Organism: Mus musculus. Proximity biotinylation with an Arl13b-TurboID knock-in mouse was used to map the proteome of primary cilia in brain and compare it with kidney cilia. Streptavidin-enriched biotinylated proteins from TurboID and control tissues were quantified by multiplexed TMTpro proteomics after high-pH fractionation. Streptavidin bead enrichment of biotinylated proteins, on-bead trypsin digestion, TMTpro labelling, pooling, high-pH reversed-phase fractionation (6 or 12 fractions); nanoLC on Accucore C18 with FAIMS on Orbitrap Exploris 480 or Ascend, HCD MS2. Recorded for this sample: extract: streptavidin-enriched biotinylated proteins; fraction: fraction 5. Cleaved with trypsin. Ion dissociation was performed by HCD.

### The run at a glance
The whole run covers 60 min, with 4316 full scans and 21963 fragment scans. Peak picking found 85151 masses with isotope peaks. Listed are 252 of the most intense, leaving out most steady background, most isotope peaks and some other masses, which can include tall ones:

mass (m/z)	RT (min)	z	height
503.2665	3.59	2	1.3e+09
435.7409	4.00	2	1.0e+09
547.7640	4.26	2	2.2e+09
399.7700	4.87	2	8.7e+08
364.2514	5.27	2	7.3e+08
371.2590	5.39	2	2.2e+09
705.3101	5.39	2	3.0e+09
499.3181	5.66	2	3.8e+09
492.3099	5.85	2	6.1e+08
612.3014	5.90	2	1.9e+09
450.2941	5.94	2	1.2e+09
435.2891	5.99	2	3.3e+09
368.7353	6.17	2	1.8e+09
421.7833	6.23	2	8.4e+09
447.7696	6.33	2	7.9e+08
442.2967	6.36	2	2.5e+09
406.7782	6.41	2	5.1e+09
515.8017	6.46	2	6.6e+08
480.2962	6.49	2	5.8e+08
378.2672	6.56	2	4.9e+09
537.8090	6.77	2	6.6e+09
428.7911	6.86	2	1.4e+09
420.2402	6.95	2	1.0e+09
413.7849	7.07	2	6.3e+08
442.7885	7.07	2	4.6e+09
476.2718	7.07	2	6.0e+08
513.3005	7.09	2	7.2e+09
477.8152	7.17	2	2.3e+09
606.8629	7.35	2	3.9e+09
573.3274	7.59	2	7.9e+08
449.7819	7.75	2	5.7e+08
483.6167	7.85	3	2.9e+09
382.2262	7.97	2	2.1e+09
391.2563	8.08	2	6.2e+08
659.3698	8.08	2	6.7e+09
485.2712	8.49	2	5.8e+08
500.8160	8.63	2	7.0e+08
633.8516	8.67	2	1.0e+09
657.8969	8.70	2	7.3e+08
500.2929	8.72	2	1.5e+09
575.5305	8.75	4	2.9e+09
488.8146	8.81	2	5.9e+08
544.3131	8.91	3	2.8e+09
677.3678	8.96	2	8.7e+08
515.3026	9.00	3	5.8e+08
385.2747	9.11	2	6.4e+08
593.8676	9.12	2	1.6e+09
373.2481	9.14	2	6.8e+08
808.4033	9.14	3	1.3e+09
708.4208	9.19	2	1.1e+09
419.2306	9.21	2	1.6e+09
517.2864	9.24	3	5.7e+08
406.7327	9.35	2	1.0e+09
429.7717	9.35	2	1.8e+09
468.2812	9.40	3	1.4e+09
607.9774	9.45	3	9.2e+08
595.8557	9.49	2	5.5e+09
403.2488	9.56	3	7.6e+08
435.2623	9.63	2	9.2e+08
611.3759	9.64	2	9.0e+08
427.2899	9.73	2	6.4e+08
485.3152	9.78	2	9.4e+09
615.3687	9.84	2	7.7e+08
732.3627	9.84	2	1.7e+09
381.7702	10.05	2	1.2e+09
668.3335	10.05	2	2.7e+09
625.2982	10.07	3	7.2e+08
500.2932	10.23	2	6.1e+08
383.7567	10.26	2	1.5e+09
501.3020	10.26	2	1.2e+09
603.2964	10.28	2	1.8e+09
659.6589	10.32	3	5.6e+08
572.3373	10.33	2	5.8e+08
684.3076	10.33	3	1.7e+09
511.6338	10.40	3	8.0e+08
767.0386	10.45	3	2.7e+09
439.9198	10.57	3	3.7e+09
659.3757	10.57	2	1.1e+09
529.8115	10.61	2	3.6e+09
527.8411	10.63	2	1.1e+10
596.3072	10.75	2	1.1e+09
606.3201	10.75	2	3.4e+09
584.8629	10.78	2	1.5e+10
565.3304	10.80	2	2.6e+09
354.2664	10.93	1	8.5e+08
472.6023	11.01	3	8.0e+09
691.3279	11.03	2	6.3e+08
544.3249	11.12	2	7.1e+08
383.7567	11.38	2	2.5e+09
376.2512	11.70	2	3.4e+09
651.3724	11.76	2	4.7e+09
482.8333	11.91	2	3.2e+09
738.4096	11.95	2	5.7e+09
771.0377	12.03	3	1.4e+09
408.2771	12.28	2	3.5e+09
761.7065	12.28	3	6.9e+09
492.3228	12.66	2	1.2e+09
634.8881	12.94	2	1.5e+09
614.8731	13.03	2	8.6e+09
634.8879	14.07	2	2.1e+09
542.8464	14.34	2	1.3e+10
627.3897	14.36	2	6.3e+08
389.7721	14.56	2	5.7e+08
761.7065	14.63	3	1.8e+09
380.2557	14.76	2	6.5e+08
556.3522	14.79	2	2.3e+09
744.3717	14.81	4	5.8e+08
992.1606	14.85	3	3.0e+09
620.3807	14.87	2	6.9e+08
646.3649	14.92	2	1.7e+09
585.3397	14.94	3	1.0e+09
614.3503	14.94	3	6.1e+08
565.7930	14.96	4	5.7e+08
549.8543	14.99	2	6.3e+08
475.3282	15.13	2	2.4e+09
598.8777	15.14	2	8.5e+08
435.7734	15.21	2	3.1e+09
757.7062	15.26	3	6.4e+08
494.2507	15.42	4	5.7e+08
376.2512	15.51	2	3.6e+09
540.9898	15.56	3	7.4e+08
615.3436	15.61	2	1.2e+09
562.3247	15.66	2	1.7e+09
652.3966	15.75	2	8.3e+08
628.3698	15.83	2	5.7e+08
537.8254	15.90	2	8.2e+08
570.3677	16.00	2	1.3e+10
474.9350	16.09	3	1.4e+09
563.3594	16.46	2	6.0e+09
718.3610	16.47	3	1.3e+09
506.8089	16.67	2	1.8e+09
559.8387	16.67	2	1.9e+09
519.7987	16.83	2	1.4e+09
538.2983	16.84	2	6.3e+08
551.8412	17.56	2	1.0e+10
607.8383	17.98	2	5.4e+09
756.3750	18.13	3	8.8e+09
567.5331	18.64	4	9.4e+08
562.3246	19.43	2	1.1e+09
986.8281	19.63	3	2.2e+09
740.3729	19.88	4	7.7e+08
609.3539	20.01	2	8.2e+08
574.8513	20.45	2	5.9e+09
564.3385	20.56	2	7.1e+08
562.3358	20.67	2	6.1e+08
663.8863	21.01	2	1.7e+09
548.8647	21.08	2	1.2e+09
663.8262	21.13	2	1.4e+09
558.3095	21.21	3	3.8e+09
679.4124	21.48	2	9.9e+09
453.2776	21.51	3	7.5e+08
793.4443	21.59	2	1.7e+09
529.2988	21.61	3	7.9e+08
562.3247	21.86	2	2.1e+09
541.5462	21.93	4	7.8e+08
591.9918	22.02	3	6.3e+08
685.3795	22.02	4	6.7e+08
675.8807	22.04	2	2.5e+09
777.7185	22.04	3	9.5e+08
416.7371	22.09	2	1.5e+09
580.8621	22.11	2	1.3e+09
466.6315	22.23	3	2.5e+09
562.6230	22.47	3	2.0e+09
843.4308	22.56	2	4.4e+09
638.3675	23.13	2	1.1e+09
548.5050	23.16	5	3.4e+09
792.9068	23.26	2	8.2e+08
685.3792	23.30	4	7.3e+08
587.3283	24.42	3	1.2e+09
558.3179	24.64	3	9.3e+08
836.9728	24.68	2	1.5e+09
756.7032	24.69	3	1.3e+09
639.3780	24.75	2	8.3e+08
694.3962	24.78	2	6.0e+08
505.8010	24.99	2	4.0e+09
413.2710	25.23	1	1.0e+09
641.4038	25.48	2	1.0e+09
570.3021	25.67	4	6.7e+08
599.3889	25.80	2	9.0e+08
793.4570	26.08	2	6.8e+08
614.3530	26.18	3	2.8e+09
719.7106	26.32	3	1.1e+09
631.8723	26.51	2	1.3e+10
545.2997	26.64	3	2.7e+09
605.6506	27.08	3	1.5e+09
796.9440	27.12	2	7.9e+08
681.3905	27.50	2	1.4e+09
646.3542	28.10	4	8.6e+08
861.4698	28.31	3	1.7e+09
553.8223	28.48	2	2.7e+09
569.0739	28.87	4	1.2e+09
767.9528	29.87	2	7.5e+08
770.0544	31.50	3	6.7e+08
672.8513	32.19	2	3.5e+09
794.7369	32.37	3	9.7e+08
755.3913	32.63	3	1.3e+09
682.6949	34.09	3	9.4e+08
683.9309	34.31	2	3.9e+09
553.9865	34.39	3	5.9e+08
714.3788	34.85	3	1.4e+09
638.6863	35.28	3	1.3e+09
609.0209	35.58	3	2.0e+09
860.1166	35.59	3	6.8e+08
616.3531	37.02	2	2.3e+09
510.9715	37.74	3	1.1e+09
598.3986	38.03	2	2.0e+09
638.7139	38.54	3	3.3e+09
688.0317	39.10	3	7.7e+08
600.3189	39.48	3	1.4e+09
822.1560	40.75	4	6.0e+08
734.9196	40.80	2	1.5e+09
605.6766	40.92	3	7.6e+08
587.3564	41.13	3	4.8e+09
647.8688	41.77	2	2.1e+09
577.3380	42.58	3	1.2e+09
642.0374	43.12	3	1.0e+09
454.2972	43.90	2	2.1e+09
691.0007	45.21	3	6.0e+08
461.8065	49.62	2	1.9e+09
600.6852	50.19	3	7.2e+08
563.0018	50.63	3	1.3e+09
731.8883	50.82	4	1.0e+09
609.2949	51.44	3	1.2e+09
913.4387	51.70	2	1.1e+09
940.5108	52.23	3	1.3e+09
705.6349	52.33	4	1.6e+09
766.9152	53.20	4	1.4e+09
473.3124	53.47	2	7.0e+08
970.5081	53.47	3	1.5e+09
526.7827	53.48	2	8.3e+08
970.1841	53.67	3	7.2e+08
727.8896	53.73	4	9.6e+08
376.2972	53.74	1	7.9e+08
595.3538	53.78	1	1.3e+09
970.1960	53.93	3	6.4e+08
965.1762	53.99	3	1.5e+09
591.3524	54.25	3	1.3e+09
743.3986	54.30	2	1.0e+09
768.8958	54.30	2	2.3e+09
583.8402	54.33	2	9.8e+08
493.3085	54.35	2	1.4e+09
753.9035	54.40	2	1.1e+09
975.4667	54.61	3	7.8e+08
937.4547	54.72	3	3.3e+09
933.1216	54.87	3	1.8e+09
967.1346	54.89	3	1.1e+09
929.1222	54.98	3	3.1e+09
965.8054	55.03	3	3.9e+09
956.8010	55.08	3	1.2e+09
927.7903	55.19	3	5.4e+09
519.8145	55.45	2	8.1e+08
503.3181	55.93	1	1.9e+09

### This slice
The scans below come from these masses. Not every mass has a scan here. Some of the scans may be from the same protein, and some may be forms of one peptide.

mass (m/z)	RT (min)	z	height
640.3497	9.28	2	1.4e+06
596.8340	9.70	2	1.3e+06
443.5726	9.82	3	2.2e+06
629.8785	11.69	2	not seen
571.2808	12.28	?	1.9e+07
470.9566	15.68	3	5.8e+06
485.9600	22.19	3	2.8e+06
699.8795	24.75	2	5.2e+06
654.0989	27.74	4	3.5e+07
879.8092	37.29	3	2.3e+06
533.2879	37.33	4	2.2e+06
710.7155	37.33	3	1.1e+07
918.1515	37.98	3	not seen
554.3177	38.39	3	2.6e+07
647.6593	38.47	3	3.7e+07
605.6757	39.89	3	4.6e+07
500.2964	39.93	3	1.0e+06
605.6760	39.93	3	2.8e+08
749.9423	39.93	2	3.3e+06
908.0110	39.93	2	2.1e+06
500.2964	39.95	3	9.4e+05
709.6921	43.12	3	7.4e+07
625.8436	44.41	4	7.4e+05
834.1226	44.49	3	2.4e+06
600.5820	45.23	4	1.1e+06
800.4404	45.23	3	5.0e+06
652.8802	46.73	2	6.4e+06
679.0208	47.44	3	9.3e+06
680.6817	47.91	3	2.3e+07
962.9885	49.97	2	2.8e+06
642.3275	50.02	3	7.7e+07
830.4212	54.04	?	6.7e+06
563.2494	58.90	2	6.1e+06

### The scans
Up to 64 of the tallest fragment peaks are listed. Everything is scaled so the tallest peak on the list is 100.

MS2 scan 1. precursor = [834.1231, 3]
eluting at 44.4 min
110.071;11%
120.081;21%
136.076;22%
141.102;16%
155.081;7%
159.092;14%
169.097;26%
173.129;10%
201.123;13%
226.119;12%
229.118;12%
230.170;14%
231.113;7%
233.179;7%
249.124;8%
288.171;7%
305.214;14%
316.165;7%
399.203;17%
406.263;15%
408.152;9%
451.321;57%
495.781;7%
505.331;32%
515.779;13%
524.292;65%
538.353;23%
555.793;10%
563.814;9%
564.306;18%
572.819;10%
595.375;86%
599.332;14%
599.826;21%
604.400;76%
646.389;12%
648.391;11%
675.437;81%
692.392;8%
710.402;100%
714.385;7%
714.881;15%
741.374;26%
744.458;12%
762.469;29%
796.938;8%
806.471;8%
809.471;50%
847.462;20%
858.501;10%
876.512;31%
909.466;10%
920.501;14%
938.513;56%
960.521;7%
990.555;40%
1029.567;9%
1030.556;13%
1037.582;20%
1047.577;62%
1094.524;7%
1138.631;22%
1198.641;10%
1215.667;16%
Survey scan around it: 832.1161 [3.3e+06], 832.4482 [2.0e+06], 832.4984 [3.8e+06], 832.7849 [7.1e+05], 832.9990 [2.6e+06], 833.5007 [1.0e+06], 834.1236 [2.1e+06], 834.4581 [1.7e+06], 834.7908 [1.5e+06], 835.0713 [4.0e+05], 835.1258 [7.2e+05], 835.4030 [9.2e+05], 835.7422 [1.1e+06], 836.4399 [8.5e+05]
Assignment: (tmtpro)-TVVASNNGPAFTVEVDGSK(tmtpro) (firm)
Ion assignments: 120.081 immonium F; 141.102 PA-CO internal; 155.081 GP internal; 169.097 PA internal; 173.129 TV-CO internal; 201.123 TV internal; 226.119 GPA internal; 229.118 VE internal; 231.113 FT-H2O internal; 249.124 FT internal; 305.214 tag ion; 316.165 PAF internal; 406.263 b1; 451.321 y1; 505.331 b2; 538.353 y2; 595.375 y3; 604.400 b3; 675.437 b4; 692.392 y4-H2O; 710.402 y4; 744.458 b5-H2O; 762.469 b5; 809.471 y5; 858.501 b6-H2O; 876.512 b6; 920.501 y6-H2O; 938.513 y6; 990.555 b7; 1029.567 b8-H2O; 1030.556 b8-NH3; 1037.582 y7; 1047.577 b8; 1138.631 y8; 1198.641 b10-NH3; 1215.667 b10

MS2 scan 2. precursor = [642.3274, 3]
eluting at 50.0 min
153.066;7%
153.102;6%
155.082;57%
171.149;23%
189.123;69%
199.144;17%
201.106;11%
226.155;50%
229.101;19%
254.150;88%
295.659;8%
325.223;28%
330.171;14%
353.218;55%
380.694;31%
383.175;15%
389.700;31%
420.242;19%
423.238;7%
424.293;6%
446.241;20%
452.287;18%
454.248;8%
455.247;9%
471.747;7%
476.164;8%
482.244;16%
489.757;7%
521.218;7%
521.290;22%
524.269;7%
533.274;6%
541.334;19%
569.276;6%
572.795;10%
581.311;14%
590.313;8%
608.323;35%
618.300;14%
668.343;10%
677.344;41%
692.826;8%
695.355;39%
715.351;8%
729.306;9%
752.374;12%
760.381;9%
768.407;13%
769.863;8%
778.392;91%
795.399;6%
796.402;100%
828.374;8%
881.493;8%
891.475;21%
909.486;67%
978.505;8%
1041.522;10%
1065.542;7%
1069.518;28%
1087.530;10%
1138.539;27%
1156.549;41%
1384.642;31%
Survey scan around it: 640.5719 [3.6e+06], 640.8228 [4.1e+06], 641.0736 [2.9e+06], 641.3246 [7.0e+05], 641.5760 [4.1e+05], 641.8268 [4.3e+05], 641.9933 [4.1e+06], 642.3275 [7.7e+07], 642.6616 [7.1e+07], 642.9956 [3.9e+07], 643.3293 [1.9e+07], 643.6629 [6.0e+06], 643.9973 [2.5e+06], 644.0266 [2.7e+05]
Assignment: (tmtpro)-DTSSTLC(cam)SPMPGVVVA (firm)
Ion assignments: 155.082 PG internal; 171.149 VV-CO internal; 189.123 y2; 199.144 VV internal; 201.106 PM-CO internal; 229.101 PM internal; 254.150 PGV internal; 353.218 PGVV internal; 383.175 PMPG internal; 420.242 b1; 452.287 PGVVV internal; 476.164 C(cam)SPM internal; 482.244 PMPGV internal; 521.290 b2; 541.334 y6; 581.311 PMPGVV internal; 590.313 b3-H2O; 608.323 b3; 677.344 b4-H2O; 695.355 b4; 768.407 a5; 778.392 b5-H2O; 796.402 b5; 881.493 a6; 891.475 b6-H2O; 909.486 b6; 1041.522 a7; 1069.518 b7; 1138.539 b8-H2O; 1156.549 b8; 1384.642 b10

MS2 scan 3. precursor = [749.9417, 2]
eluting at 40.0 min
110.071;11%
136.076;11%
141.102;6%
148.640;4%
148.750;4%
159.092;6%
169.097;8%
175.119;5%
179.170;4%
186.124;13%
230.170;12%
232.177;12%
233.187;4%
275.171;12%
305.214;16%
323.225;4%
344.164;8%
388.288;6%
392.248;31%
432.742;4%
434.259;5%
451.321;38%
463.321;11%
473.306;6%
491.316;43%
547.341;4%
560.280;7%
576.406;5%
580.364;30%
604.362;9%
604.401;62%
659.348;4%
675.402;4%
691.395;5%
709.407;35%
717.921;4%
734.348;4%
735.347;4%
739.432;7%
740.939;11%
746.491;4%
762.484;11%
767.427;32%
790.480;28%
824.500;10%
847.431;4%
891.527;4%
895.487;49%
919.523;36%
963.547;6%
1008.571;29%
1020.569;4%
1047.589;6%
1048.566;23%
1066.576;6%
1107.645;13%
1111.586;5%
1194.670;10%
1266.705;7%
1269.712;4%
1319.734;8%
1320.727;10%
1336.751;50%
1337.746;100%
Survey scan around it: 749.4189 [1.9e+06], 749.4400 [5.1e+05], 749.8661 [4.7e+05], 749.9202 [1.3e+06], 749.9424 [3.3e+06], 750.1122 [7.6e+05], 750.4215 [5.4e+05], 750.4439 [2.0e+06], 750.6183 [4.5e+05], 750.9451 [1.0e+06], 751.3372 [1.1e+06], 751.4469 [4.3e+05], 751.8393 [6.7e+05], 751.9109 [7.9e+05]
Assignment: (tmtpro)-SVLWEEK(tmtpro) (firm)
Ion assignments: 159.092 immonium W; 305.214 tag ion; 392.248 b1; 451.321 y1; 463.321 a2; 473.306 b2-H2O; 491.316 b2; 576.406 a3; 580.364 y2; 604.401 b3; 691.395 y3-H2O; 709.407 y3; 740.939 precursor-H2O++; 762.484 a4; 790.480 b4; 891.527 a5; 895.487 y4; 919.523 b5; 1008.571 y5; 1020.569 a6; 1048.566 b6; 1107.645 y6

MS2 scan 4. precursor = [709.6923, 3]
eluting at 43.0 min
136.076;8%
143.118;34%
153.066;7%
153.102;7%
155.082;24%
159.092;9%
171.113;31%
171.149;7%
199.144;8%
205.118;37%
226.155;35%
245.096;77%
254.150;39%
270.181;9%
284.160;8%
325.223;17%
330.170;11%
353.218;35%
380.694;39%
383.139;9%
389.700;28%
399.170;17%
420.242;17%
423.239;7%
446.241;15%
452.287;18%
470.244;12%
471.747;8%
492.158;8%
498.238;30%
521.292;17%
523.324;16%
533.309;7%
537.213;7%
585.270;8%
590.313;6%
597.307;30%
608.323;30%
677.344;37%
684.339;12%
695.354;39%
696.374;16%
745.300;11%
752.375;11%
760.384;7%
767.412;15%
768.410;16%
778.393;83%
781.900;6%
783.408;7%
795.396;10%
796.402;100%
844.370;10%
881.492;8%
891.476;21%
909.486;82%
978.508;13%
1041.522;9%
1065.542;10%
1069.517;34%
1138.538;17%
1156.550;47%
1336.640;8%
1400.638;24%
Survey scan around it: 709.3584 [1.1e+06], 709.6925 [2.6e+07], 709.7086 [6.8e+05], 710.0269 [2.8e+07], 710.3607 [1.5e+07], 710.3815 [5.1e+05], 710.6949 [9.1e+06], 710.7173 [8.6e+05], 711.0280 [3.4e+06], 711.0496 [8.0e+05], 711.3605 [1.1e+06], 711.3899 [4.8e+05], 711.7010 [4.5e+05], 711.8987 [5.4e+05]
Relative to scan 2, the neutral mass is about 202.09 Da heavier. The peaks in common include that scan's b1, b2, b3, b4, b5, b6, b7 and b8.
Assignment: (tmtpro)-DTSSTLC(cam)SPM(ox)PGVVVAVS (tentative); alternatively (tmtpro)-DTSSTLC(cam)SPMP(ox)GVVVAVS (speculative); alternatively (tmtpro)-DTSSTLC(cam)SP(ox)MPGVVVAVS (speculative)
Ion assignments, taking the likeliest candidate: 143.118 VA-CO internal; 155.082 PG internal; 171.113 VA internal; 171.149 VV-CO internal; 199.144 VV internal; 205.118 y2; 245.096 PM(ox) internal; 254.150 PGV internal; 270.181 VVA internal; 353.218 PGVV internal; 399.170 PM(ox)PG internal; 420.242 b1; 452.287 PGVVV internal; 492.158 C(cam)SPM(ox) internal; 498.238 PM(ox)PGV internal; 521.292 b2; 523.324 PGVVVA internal; 590.313 b3-H2O; 597.307 PM(ox)PGVV internal; 608.323 b3; 677.344 b4-H2O; 695.354 b4; 768.410 a5; 778.393 b5-H2O; 796.402 b5; 881.492 a6; 891.476 b6-H2O; 909.486 b6; 1041.522 a7; 1069.517 b7; 1138.538 b8-H2O; 1156.550 b8; 1336.640 b10-CH4SO; 1400.638 b10

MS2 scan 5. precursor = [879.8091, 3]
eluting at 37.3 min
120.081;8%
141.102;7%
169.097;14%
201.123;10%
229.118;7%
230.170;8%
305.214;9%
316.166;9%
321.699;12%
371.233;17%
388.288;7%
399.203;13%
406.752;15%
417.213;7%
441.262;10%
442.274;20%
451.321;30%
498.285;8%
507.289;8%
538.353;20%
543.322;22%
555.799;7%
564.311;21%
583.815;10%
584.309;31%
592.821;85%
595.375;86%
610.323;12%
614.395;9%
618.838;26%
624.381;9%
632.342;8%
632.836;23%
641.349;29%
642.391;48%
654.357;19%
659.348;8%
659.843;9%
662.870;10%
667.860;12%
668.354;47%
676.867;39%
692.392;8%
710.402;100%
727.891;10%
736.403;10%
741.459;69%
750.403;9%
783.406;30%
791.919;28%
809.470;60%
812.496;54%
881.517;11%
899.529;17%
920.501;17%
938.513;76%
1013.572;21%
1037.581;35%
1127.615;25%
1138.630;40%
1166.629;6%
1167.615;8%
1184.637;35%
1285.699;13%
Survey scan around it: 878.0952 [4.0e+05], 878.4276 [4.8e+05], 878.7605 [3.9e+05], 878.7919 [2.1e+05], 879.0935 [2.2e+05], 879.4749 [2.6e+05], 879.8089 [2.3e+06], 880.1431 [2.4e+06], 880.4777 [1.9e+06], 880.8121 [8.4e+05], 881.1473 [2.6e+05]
Relative to scan 1, the neutral mass is about 137.06 Da heavier. Shared peaks include that scan's y1, y2, y3, y4, y5, y6, y7 and y8. Shifted by that mass: scan 1's b1 to 543.322 (b2 here), b2 to 642.391 (b3 here), b3 to 741.459 (b4 here), b4 to 812.496 (b5 here), b5 to 899.529 (b6 here).
Assignment: (tmtpro)-HTVVASNNGPAFTVEVDGSK(tmtpro) (firm)
Ion assignments: 120.081 immonium F; 141.102 PA-CO internal; 169.097 PA internal; 201.123 TV internal; 229.118 VE internal; 305.214 tag ion; 316.166 PAF internal; 321.699 b3++; 371.233 b4++; 406.752 b5++; 417.213 PAFT internal; 441.262 b6-H2O++; 442.274 b1; 451.321 y1; 498.285 b7-H2O++; 507.289 b7++; 538.353 y2; 543.322 b2; 555.799 b8-NH3++; 564.311 b8++; 583.815 b9-H2O++; 584.309 b9-NH3++; 592.821 b9++; 595.375 y3; 614.395 a3; 624.381 b3-H2O; 632.342 b10-H2O++; 632.836 b10-NH3++; 641.349 b10++; 642.391 b3; 667.860 b11-H2O++; 668.354 b11-NH3++; 676.867 b11++; 692.392 y4-H2O; 710.402 y4; 741.459 b4; 750.403 b12++; 791.919 b13-H2O++; 809.470 y5; 812.496 b5; 881.517 b6-H2O; 899.529 b6; 920.501 y6-H2O; 938.513 y6; 1013.572 b7; 1037.581 y7; 1127.615 b8; 1138.630 y8; 1166.629 b9-H2O; 1167.615 b9-NH3; 1184.637 b9; 1285.699 y9

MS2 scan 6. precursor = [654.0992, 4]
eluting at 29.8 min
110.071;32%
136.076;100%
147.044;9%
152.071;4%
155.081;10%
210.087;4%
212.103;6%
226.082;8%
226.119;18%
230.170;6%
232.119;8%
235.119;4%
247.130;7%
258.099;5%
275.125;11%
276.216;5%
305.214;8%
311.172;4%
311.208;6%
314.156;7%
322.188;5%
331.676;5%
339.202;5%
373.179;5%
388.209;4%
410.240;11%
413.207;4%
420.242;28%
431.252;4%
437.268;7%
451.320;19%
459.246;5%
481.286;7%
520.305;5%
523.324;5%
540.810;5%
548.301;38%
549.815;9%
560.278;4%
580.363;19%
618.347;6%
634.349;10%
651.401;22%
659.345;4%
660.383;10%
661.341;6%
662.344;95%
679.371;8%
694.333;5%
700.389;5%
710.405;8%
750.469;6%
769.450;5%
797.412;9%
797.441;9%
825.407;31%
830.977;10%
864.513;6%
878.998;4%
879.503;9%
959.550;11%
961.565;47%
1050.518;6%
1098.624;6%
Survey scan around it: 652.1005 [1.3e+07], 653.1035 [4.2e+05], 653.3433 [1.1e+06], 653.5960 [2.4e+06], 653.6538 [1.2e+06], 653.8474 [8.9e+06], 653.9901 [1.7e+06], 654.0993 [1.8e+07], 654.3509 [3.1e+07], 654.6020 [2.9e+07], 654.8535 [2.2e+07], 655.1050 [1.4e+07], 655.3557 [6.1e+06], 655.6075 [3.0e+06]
Assignment: no confident match

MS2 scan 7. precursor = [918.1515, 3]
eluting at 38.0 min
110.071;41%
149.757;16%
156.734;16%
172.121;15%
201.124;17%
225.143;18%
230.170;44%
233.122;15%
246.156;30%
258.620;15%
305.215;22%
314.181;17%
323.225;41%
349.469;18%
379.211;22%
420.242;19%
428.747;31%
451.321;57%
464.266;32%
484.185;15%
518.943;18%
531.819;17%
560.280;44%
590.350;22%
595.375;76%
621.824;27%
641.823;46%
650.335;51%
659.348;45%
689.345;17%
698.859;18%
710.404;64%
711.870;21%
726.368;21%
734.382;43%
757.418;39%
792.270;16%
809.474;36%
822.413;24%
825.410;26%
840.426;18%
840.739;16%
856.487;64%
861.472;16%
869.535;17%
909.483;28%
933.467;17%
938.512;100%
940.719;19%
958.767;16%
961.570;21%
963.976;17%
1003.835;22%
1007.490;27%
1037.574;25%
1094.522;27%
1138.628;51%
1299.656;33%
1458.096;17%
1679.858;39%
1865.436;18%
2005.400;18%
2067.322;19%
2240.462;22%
Against scan 5, the neutral mass is about 115.03 Da heavier. Recurring here: that scan's y1, y3, y4, y5, y6, y7 and y8. Moved by the same mass, divided by the ion's charge: scan 5's b3 to 757.418 (b4 here), b3++ to 379.211 (b4++ here), b4 to 856.487 (b5 here), b4++ to 428.747 (b5++ here), b5++ to 464.266 (b6++ here).
Assignment: (tmtpro)-DHTVVASNNGPAFTVEVDGSK(tmtpro) (firm)
Ion assignments: 110.071 immonium H; 201.124 TV internal; 305.215 tag ion; 379.211 b4++; 420.242 b1; 428.747 b5++; 451.321 y1; 464.266 b6++; 595.375 y3; 621.824 b9++; 641.823 b10-NH3++; 650.335 b10++; 698.859 b11++; 710.404 y4; 734.382 b12++; 757.418 b4; 809.474 y5; 856.487 b5; 938.512 y6; 963.976 b16-NH3++; 1037.574 y7; 1138.628 y8; 1299.656 b10

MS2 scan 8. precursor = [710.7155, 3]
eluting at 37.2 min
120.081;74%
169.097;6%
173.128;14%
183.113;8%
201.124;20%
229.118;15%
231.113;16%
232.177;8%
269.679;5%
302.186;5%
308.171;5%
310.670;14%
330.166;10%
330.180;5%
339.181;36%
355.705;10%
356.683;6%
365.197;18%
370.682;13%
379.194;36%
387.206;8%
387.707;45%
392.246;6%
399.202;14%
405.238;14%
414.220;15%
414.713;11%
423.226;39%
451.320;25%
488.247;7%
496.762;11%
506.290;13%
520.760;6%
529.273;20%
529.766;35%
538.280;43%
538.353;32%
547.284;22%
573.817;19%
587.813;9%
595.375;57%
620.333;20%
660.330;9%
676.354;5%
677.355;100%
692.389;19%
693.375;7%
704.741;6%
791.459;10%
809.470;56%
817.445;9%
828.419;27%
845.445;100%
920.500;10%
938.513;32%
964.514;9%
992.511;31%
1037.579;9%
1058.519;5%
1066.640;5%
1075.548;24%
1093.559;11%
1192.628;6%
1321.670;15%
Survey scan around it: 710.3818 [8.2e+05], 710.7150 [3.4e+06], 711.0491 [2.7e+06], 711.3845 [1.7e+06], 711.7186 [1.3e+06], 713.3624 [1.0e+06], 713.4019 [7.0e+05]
Relative to scan 1, this peptide measures about 370.22 Da lighter. The peaks in common include that scan's y1, y2, y3, y5, y6 and y7. Shifted by that mass: that scan's b5 to 392.246 (b1 here), b6 to 506.290 (b2 here), b7 to 620.333 (b3 here), b8 to 677.355 (b4 here), b10 to 845.445 (b6 here).
Assignment: (tmtpro)-SNNGPAFTVEVDGSK(tmtpro) (firm)
Ion assignments: 120.081 immonium F; 169.097 PA internal; 173.128 TV-CO internal; 183.113 TV-H2O internal; 201.124 TV internal; 229.118 VE internal; 269.679 y2++; 330.166 TVE internal; 355.705 y4++; 392.246 b1; 405.238 y5++; 451.320 y1; 506.290 b2; 538.353 y2; 595.375 y3; 620.333 b3; 660.330 b4-NH3; 677.355 b4; 692.389 y4-H2O; 693.375 y4-NH3; 791.459 y5-H2O; 809.470 y5; 817.445 a6; 828.419 b6-NH3; 845.445 b6; 920.500 y6-H2O; 938.513 y6; 964.514 a7; 992.511 b7; 1037.579 y7; 1075.548 b8-H2O; 1093.559 b8; 1192.628 b9; 1321.670 b10

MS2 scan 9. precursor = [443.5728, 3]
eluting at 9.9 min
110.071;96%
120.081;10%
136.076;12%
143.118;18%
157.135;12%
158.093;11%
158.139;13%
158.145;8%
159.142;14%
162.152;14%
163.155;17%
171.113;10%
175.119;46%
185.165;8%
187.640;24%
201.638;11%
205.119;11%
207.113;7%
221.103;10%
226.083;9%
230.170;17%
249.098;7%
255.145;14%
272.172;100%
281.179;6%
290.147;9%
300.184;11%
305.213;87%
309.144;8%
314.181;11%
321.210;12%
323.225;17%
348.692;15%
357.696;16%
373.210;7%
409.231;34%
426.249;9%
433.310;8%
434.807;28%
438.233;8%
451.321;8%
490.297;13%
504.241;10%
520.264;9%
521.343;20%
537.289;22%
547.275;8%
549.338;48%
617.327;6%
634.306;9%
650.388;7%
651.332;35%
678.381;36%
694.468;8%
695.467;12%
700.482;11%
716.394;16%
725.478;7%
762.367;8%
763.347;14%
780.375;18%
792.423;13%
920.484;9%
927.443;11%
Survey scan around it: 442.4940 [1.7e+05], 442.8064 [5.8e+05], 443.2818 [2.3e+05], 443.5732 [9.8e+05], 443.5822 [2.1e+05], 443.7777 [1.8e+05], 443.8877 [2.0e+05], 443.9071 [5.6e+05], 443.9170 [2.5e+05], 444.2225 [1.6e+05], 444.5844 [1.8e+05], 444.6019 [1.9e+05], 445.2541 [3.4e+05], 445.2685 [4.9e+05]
Assignment: (tmtpro)-PFENQHPR (firm)
Ion assignments: 110.071 immonium H; 120.081 immonium F; 158.093 y1-NH3; 175.119 y1; 205.119 y3++; 255.145 y2-NH3; 272.172 y2; 305.213 tag ion; 409.231 y3; 520.264 y4-NH3; 521.343 a2; 537.289 y4; 549.338 b2; 634.306 y5-NH3; 650.388 a3; 651.332 y5; 678.381 b3; 762.367 y6-H2O; 763.347 y6-NH3; 780.375 y6; 792.423 b4; 920.484 b5; 927.443 y7

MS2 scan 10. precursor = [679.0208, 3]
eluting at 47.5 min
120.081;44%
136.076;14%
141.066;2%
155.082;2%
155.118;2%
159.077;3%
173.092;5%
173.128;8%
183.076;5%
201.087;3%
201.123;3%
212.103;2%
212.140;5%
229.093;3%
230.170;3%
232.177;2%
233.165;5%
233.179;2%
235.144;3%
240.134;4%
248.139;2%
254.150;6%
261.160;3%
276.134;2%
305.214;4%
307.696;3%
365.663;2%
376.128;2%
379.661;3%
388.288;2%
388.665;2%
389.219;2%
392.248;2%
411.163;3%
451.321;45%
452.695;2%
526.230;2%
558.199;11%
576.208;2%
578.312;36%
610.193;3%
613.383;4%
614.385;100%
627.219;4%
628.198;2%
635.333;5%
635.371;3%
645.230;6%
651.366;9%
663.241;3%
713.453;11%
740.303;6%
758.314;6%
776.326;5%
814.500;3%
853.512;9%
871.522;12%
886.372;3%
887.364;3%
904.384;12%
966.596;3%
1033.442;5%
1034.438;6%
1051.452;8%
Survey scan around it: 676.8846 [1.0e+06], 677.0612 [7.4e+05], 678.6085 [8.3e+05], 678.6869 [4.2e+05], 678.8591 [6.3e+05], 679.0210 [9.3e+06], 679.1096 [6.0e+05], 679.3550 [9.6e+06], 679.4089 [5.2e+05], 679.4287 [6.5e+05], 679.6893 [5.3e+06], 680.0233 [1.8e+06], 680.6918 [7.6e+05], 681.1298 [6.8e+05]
Assignment: EAGGNM(ox)SIQFLGTVYK(tmtpro) (firm)
Ion assignments: 120.081 immonium F; 136.076 immonium Y; 141.066 GT-H2O internal; 159.077 GT internal; 173.092 a2; 173.128 SI-CO internal; 183.076 b2-H2O; 201.087 b2; 201.123 SI internal; 229.093 GGN internal; 233.165 FL-CO internal; 248.139 QF-CO internal; 261.160 FL internal; 276.134 QF internal; 305.214 tag ion; 307.696 y2++; 376.128 GGNM(ox) internal; 389.219 IQF internal; 411.163 b5-H2O; 451.321 y1; 558.199 b6-H2O; 576.208 b6; 614.385 y2; 645.230 b7-H2O; 663.241 b7; 713.453 y3; 758.314 b8-H2O; 776.326 b8; 814.500 y4; 853.512 y5-H2O; 871.522 y5; 886.372 b9-H2O; 887.364 b9-NH3; 904.384 b9; 966.596 y6-H2O; 1033.442 b10-H2O; 1034.438 b10-H2O isotope; 1051.452 b10

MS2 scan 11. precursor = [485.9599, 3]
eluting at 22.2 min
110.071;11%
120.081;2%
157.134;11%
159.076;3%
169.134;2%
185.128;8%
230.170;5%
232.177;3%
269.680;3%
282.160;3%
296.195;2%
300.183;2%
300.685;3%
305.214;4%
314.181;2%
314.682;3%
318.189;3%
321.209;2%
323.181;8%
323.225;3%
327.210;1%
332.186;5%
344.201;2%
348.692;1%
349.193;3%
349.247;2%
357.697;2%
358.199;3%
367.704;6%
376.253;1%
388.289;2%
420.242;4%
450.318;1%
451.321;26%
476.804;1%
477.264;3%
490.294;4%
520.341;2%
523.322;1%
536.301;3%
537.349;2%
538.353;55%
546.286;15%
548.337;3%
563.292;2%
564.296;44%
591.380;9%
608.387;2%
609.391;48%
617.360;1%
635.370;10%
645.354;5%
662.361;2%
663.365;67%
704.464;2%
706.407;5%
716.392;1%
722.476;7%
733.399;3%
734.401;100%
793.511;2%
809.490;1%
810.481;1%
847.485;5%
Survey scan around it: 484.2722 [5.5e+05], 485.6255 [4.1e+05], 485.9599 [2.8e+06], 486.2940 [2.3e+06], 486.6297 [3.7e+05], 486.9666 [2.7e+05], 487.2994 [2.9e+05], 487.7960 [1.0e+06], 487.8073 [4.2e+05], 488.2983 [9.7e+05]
Assignment: (tmtpro)-DGSVAIASK(tmtpro) (firm)
Ion assignments: 157.134 AI-CO internal; 159.076 AS internal; 185.128 AI internal; 269.680 y2++; 296.195 y3-H2O++; 305.214 tag ion; 327.210 y7+++; 420.242 b1; 451.321 y1; 477.264 b2; 520.341 y2-H2O; 536.301 a3; 538.353 y2; 546.286 b3-H2O; 564.296 b3; 591.380 y3-H2O; 609.391 y3; 635.370 a4; 645.354 b4-H2O; 663.365 b4; 704.464 y4-H2O; 706.407 a5; 716.392 b5-H2O; 722.476 y4; 734.401 b5; 793.511 y5; 847.485 b6

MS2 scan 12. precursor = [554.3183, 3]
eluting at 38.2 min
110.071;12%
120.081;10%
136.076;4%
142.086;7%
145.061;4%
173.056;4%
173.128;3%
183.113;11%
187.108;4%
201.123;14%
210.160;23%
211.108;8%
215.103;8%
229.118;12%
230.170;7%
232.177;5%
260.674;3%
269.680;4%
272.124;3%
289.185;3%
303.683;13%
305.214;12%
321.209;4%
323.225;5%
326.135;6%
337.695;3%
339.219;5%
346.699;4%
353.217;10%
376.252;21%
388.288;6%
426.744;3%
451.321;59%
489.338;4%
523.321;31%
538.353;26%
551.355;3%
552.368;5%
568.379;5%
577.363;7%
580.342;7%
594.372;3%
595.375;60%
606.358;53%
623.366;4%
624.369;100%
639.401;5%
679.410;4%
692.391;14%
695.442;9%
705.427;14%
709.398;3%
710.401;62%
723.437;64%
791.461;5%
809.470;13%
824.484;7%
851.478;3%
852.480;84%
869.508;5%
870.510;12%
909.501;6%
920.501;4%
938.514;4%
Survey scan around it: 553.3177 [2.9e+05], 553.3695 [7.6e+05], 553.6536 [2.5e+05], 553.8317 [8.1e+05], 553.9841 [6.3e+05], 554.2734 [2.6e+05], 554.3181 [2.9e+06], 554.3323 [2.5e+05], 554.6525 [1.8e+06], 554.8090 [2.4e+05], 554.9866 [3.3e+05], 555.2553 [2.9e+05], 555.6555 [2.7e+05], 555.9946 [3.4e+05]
Against scan 8, this peptide measures about 469.19 Da lighter. Shared peaks include that scan's y1, y2, y2++, y3, y5 and y6. Shifted by that mass: scan 8's b6 to 376.252 (b1 here), b7 to 523.321 (b2 here), b8 to 624.369 (b3 here), b9 to 723.437 (b4 here), b10 to 852.480 (b5 here).
Assignment: (tmtpro)-AFTVEVDGSK(tmtpro) (firm)
Ion assignments: 120.081 immonium F; 145.061 GS internal; 173.056 DG internal; 173.128 TV-CO internal; 183.113 TV-H2O internal; 187.108 VD-CO internal; 201.123 TV internal; 211.108 VE-H2O internal; 215.103 VD internal; 229.118 VE internal; 260.674 y2-H2O++; 269.680 y2++; 272.124 VDG internal; 289.185 y3-H2O++; 305.214 tag ion; 346.699 y4-H2O++; 376.252 b1; 451.321 y1; 523.321 b2; 538.353 y2; 577.363 y3-H2O; 595.375 y3; 606.358 b3-H2O; 624.369 b3; 692.391 y4-H2O; 695.442 a4; 705.427 b4-H2O; 710.401 y4; 723.437 b4; 791.461 y5-H2O; 809.470 y5; 824.484 a5; 852.480 b5; 920.501 y6-H2O; 938.514 y6

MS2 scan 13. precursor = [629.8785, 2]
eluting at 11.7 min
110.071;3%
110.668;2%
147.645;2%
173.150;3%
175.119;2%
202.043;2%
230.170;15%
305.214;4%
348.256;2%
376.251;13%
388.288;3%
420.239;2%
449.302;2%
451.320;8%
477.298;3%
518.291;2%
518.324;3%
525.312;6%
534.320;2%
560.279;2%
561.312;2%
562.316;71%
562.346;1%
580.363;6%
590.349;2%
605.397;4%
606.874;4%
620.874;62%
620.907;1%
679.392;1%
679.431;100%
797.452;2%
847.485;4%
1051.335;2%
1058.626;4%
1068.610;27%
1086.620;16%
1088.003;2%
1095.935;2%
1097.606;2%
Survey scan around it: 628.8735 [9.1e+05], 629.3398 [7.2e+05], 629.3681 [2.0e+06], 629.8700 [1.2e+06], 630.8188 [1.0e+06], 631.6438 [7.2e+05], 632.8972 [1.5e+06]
Assignment: not identified

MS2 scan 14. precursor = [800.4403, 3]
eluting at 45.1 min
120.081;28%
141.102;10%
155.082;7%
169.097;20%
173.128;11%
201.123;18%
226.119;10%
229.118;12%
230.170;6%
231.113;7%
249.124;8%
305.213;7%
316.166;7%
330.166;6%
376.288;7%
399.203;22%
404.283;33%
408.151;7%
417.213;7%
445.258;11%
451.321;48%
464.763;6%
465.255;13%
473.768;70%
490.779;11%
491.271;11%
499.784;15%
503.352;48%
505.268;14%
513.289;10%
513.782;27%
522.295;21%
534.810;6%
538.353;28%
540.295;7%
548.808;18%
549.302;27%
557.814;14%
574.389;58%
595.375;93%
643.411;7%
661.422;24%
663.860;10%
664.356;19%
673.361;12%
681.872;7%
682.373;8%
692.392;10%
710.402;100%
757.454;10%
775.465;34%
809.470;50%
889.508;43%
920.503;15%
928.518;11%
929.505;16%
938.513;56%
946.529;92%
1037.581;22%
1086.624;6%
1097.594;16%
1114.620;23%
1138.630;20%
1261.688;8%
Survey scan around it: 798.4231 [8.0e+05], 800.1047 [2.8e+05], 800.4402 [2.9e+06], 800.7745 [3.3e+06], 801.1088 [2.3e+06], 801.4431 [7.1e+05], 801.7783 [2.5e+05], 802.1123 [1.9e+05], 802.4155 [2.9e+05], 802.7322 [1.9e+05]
Relative to scan 1, this peptide measures about 101.05 Da lighter. The peaks in common include scan 1's y1, y2, y3, y4, y5, y6, y7 and y8. Moved by the same mass: that scan's b2 to 404.283 (b1 here), b3 to 503.352 (b2 here), b4 to 574.389 (b3 here), b5 to 661.422 (b4 here), b6 to 775.465 (b5 here).
Assignment: (tmtpro)-VVASNNGPAFTVEVDGSK(tmtpro) (firm)
Ion assignments: 120.081 immonium F; 141.102 PA-CO internal; 155.082 GP internal; 169.097 PA internal; 173.128 TV-CO internal; 201.123 TV internal; 226.119 GPA internal; 229.118 VE internal; 231.113 FT-H2O internal; 249.124 FT internal; 305.213 tag ion; 316.166 PAF internal; 330.166 TVE internal; 376.288 a1; 404.283 b1; 417.213 PAFT internal; 451.321 y1; 503.352 b2; 538.353 y2; 574.389 b3; 595.375 y3; 643.411 b4-H2O; 661.422 b4; 692.392 y4-H2O; 710.402 y4; 757.454 b5-H2O; 775.465 b5; 809.470 y5; 889.508 b6; 920.503 y6-H2O; 928.518 b7-H2O; 929.505 b7-NH3; 938.513 y6; 946.529 b7; 1037.581 y7; 1086.624 a9; 1097.594 b9-NH3; 1114.620 b9; 1138.630 y8; 1261.688 b10

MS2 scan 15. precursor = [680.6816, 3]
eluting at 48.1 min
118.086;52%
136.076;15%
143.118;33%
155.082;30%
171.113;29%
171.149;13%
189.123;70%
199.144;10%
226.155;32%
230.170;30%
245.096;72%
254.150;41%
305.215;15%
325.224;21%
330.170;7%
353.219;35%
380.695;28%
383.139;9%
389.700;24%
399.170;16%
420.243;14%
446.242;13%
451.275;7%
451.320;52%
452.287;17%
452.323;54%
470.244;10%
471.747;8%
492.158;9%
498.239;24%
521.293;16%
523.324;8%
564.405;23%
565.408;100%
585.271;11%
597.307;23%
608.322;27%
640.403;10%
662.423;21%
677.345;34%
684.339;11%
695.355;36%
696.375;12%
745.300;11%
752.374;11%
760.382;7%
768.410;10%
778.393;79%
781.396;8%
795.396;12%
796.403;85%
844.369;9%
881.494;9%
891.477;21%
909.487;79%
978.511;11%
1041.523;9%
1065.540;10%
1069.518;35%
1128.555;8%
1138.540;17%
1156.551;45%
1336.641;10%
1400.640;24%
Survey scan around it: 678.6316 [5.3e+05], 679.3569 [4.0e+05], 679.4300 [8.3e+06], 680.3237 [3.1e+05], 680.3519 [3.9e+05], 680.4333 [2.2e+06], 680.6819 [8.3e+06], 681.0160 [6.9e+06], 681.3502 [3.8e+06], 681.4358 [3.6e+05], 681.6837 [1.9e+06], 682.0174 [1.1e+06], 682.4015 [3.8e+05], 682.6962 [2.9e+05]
Against scan 2, this peptide measures about 115.06 Da heavier. The peaks in common include that scan's b1, b2, b3, b4, b5, b6, b7 and b8.
Assignment: (tmtpro)-DTSSTLC(cam)SPM(ox)PGVVVAV (fair); alternatively (tmtpro)-DTSSTLC(cam)SP(ox)MPGVVVAV (speculative); alternatively (tmtpro)-DTSSTLC(cam)SPMP(ox)GVVVAV (speculative)
Ion assignments, taking the likeliest candidate: 118.086 y1; 171.113 y2-H2O; 189.123 y2; 254.150 PGV internal; 305.215 tag ion; 353.219 PGVV internal; 399.170 PM(ox)PG internal; 420.243 b1; 452.287 PGVVV internal; 492.158 C(cam)SPM(ox) internal; 498.239 PM(ox)PGV internal; 521.293 b2; 523.324 PGVVVA internal; 597.307 PM(ox)PGVV internal; 608.322 b3; 640.403 y7; 677.345 b4-H2O; 695.355 b4; 768.410 a5; 778.393 b5-H2O; 796.403 b5; 881.494 a6; 891.477 b6-H2O; 909.487 b6; 1041.523 a7; 1069.518 b7; 1128.555 a8; 1138.540 b8-H2O; 1156.551 b8; 1336.641 b10-CH4SO; 1400.640 b10

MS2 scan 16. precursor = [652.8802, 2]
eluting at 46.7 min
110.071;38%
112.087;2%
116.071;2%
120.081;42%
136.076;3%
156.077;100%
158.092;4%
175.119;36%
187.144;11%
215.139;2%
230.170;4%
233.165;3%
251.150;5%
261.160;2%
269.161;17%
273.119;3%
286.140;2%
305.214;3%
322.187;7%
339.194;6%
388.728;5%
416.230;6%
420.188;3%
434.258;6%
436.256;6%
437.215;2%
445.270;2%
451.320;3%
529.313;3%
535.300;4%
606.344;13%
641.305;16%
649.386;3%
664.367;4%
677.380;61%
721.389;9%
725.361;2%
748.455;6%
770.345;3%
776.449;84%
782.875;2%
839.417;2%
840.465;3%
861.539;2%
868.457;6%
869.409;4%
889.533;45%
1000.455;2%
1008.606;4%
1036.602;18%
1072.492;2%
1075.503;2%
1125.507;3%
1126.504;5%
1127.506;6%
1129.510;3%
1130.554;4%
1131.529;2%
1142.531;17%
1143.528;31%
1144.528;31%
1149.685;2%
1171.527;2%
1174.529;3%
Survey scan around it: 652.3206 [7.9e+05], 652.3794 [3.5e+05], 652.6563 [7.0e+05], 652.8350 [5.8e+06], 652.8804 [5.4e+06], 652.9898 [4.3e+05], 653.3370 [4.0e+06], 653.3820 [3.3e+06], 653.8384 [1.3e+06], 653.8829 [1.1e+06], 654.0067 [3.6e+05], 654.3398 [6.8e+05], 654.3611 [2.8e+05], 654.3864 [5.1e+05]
Assignment: (tmtpro)-ETAAVIFLH (firm)
Ion assignments: 110.071 immonium H; 120.081 immonium F; 156.077 y1; 233.165 IF-CO internal; 251.150 y2-H2O; 261.160 IF internal; 269.161 y2; 305.214 tag ion; 416.230 y3; 434.258 b1; 436.256 y8++; 529.313 y4; 535.300 b2; 606.344 b3; 649.386 a4; 677.380 b4; 748.455 a5; 776.449 b5; 861.539 a6; 889.533 b6; 1008.606 a7; 1036.602 b7; 1149.685 b8

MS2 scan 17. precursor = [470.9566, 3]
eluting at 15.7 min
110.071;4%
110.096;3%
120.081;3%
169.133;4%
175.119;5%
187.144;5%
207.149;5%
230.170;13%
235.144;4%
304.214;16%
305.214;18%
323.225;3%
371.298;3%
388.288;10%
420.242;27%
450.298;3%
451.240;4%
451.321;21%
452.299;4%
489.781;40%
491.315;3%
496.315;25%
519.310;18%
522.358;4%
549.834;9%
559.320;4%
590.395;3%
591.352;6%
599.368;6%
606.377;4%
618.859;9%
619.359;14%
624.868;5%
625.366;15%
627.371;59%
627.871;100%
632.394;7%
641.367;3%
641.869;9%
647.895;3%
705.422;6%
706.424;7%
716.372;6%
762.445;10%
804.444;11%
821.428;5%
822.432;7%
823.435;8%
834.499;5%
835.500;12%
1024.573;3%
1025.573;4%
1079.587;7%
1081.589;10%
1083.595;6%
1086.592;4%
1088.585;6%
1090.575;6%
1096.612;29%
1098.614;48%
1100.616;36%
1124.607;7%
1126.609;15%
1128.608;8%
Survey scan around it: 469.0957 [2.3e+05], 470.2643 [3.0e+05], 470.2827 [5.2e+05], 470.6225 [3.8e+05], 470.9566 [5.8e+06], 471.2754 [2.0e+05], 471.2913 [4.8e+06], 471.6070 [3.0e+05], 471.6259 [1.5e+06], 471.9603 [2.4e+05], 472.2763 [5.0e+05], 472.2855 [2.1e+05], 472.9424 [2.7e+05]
Assignment: (tmtpro)-DVLGDRK(tmtpro) (good)
Ion assignments: 304.214 y2++; 305.214 tag ion; 420.242 b1; 451.321 y1; 491.315 a2; 496.315 y6++; 519.310 b2; 590.395 y2-NH3; 632.394 b3; 705.422 y3-NH3; 762.445 y4-NH3; 804.444 b5

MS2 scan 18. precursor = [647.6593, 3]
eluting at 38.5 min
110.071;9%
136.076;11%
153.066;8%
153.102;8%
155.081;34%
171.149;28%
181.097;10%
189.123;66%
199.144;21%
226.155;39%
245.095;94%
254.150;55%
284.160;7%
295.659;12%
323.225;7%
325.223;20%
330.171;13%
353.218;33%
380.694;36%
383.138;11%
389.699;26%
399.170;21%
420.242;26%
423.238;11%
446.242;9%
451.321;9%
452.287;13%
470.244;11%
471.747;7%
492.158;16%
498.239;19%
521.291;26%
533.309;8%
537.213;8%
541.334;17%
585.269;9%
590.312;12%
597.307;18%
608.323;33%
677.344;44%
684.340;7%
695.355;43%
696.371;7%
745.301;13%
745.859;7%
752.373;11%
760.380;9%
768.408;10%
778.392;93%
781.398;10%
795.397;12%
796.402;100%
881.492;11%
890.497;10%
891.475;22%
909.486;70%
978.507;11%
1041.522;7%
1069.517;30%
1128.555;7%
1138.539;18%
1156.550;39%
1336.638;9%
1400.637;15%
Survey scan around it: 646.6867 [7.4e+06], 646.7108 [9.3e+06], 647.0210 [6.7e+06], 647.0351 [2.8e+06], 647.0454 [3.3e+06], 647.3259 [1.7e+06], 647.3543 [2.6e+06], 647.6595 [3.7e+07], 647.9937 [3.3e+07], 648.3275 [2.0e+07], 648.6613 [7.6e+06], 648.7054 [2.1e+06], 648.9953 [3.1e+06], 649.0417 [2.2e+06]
Relative to scan 2, this peptide measures about 16.00 Da heavier. Shared peaks include scan 2's b3, b4, b5, b6, b7, b8, y2 and y6. Moved by the same mass: that scan's b10 to 1400.637.
Assignment: (tmtpro)-DTSSTLC(cam)SPM(ox)PGVVVA (fair); alternatively (tmtpro)-DTSSTLC(cam)SP(ox)MPGVVVA (speculative)
Ion assignments, taking the likeliest candidate: 155.081 PG internal; 171.149 VV-CO internal; 189.123 y2; 199.144 VV internal; 245.095 PM(ox) internal; 254.150 PGV internal; 353.218 PGVV internal; 399.170 PM(ox)PG internal; 420.242 b1; 452.287 PGVVV internal; 492.158 C(cam)SPM(ox) internal; 498.239 PM(ox)PGV internal; 521.291 b2; 541.334 y6; 590.312 b3-H2O; 597.307 PM(ox)PGVV internal; 608.323 b3; 677.344 b4-H2O; 695.355 b4; 768.408 a5; 778.392 b5-H2O; 796.402 b5; 881.492 a6; 891.475 b6-H2O; 909.486 b6; 1041.522 a7; 1069.517 b7; 1128.555 a8; 1138.539 b8-H2O; 1156.550 b8; 1336.638 b10-CH4SO; 1400.637 b10

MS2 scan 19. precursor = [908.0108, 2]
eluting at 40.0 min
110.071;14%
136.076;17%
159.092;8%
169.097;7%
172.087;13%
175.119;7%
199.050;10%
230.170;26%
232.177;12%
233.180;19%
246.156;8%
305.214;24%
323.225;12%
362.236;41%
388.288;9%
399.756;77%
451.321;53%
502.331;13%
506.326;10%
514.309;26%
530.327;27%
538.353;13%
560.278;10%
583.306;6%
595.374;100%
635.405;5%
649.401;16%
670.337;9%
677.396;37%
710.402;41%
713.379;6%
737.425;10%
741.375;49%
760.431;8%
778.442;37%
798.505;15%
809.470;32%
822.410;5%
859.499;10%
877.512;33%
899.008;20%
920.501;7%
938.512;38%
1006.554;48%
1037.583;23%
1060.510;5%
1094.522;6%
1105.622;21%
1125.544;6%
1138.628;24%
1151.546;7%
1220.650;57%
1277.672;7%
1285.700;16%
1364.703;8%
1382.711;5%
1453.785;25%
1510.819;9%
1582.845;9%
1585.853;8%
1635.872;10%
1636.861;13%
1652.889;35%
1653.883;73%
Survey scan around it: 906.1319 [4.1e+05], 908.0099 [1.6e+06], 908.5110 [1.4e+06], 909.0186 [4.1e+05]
Relative to scan 12, the neutral mass is about 154.07 Da heavier. The peaks in common include that scan's y1, y2, y3, y4, y5 and y6. Shifted by that mass: scan 12's b1 to 530.327 (b3 here), b2 to 677.396 (b4 here), b3 to 778.442 (b5 here), b4 to 877.512 (b6 here), b5 to 1006.554 (b7 here).
Assignment: (tmtpro)-GPAFTVEVDGSK(tmtpro) (firm)
Ion assignments: 169.097 PA internal; 305.214 tag ion; 362.236 b1; 451.321 y1; 502.331 a3; 530.327 b3; 538.353 y2; 595.374 y3; 649.401 a4; 677.396 b4; 710.402 y4; 760.431 b5-H2O; 778.442 b5; 809.470 y5; 859.499 b6-H2O; 877.512 b6; 899.008 precursor-H2O++; 920.501 y6-H2O; 938.512 y6; 1006.554 b7; 1037.583 y7; 1105.622 b8; 1138.628 y8; 1220.650 b9; 1277.672 b10; 1285.700 y9; 1364.703 b11; 1453.785 y11

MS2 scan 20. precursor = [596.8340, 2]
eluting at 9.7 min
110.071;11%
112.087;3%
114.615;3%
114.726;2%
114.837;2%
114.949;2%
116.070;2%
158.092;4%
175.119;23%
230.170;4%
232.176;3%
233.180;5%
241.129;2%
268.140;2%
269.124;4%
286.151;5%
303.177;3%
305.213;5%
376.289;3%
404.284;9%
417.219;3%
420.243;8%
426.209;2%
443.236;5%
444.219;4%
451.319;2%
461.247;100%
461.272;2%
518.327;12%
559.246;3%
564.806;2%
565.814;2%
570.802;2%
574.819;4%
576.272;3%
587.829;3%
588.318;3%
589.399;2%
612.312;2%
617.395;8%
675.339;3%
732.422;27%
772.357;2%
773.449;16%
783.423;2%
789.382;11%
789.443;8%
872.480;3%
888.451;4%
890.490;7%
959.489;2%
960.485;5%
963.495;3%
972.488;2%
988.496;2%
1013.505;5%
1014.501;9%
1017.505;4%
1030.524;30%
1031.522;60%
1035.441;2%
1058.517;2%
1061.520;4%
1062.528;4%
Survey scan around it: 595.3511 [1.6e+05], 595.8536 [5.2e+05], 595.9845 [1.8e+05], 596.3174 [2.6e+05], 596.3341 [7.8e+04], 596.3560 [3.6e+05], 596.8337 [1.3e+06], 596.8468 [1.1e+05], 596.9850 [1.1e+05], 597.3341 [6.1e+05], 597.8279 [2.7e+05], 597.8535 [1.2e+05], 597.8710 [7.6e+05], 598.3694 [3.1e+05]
Assignment: (tmtpro)-VNVDGTQR (firm)
Ion assignments: 112.087 immonium R-NH3; 158.092 y1-NH3; 175.119 y1; 286.151 y2-NH3; 303.177 y2; 305.213 tag ion; 376.289 a1; 404.284 b1; 443.236 y4-H2O; 444.219 y4-NH3; 461.247 y4; 518.327 b2; 559.246 y5-NH3; 576.272 y5; 587.829 precursor-H2O++; 588.318 precursor-NH3++; 589.399 a3; 617.395 b3; 675.339 y6; 732.422 b4; 772.357 y7-NH3; 789.382 y7; 789.443 b5; 872.480 b6-H2O; 890.490 b6

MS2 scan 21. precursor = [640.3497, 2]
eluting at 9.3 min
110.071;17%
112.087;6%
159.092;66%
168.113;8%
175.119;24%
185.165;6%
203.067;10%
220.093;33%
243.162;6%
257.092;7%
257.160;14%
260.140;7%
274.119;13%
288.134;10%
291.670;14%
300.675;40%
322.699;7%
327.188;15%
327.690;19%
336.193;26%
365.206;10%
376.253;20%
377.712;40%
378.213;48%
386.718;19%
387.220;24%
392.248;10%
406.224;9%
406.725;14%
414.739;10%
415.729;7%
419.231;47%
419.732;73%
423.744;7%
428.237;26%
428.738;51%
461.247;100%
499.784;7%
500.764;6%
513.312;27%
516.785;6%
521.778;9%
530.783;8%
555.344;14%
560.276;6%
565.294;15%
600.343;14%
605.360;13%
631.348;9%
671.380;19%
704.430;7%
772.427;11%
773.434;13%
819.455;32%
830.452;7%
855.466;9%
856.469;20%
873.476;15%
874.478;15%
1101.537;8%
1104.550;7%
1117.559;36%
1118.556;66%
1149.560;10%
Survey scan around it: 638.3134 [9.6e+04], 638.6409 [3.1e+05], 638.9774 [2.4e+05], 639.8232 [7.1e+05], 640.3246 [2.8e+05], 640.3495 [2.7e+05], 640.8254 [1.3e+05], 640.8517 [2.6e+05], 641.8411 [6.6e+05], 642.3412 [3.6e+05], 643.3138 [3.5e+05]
Relative to scan 20, the neutral mass is about 87.03 Da heavier. Recurring here: scan 20's y1 and y4. Shifted by that mass: scan 20's b2 to 605.360 (b3 here), b3 to 704.430 (b4 here), b4 to 819.455 (b5 here).
Assignment: (tmtpro)-SVNVDGTQR (firm)
Ion assignments: 112.087 immonium R-NH3; 175.119 y1; 392.248 b1; 461.247 y4; 605.360 b3; 631.348 precursor-H2O++; 704.430 b4; 819.455 b5

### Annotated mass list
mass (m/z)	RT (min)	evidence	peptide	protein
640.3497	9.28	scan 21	(tmtpro)-SVNVDGTQR	Pcca
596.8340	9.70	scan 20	(tmtpro)-VNVDGTQR	Pcca
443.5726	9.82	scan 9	(tmtpro)-PFENQHPR	Tjp1
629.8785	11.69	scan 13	not assigned	-
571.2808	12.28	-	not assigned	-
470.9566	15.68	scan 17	(tmtpro)-DVLGDRK(tmtpro)	Myo5a
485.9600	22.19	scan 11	(tmtpro)-DGSVAIASK(tmtpro)	Oxct1
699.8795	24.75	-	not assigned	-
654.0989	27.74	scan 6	not assigned	-
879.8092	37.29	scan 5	(tmtpro)-HTVVASNNGPAFTVEVDGSK(tmtpro)	Pcca
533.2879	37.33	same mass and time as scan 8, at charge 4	(tmtpro)-SNNGPAFTVEVDGSK(tmtpro)	Pcca
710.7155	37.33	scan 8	(tmtpro)-SNNGPAFTVEVDGSK(tmtpro)	Pcca
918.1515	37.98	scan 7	(tmtpro)-DHTVVASNNGPAFTVEVDGSK(tmtpro)	Pcca
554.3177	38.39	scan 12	(tmtpro)-AFTVEVDGSK(tmtpro)	Pcca
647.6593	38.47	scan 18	(tmtpro)-DTSSTLC(cam)SPM(ox)PGVVVA (site uncertain)	Pcca
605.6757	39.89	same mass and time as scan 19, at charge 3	(tmtpro)-GPAFTVEVDGSK(tmtpro)	Pcca
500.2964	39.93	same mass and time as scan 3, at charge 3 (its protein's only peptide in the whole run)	(tmtpro)-SVLWEEK(tmtpro)	Dhrs4 (rests on one peptide)
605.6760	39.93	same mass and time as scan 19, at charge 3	(tmtpro)-GPAFTVEVDGSK(tmtpro)	Pcca
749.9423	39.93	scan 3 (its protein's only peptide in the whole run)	(tmtpro)-SVLWEEK(tmtpro)	Dhrs4 (rests on one peptide)
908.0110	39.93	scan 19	(tmtpro)-GPAFTVEVDGSK(tmtpro)	Pcca
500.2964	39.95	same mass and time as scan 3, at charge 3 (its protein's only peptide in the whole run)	(tmtpro)-SVLWEEK(tmtpro)	Dhrs4 (rests on one peptide)
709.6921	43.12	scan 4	(tmtpro)-DTSSTLC(cam)SPM(ox)PGVVVAVS (site uncertain)	Pcca
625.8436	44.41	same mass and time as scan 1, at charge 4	(tmtpro)-TVVASNNGPAFTVEVDGSK(tmtpro)	Pcca
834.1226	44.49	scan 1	(tmtpro)-TVVASNNGPAFTVEVDGSK(tmtpro)	Pcca
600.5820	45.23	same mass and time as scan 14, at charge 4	(tmtpro)-VVASNNGPAFTVEVDGSK(tmtpro)	Pcca
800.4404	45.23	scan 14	(tmtpro)-VVASNNGPAFTVEVDGSK(tmtpro)	Pcca
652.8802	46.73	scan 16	(tmtpro)-ETAAVIFLH	Lypla2
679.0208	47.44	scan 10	EAGGNM(ox)SIQFLGTVYK(tmtpro)	Pcca
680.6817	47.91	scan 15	(tmtpro)-DTSSTLC(cam)SPM(ox)PGVVVAV (site uncertain)	Pcca
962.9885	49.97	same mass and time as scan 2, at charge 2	(tmtpro)-DTSSTLC(cam)SPMPGVVVA	Pcca
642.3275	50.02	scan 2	(tmtpro)-DTSSTLC(cam)SPMPGVVVA	Pcca
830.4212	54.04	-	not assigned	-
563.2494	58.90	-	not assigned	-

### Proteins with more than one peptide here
- Scans 1, 2, 4, 5, 7, 8, 10, 12, 14, 15, 18, 19, 20 and 21: 13 peptides of Propionyl-CoA carboxylase alpha chain, mitochondrial (Pcca, Q91ZA3). These scans cover residues 565-585, 600-608, 616-631 and 653-670 of its 724 residues.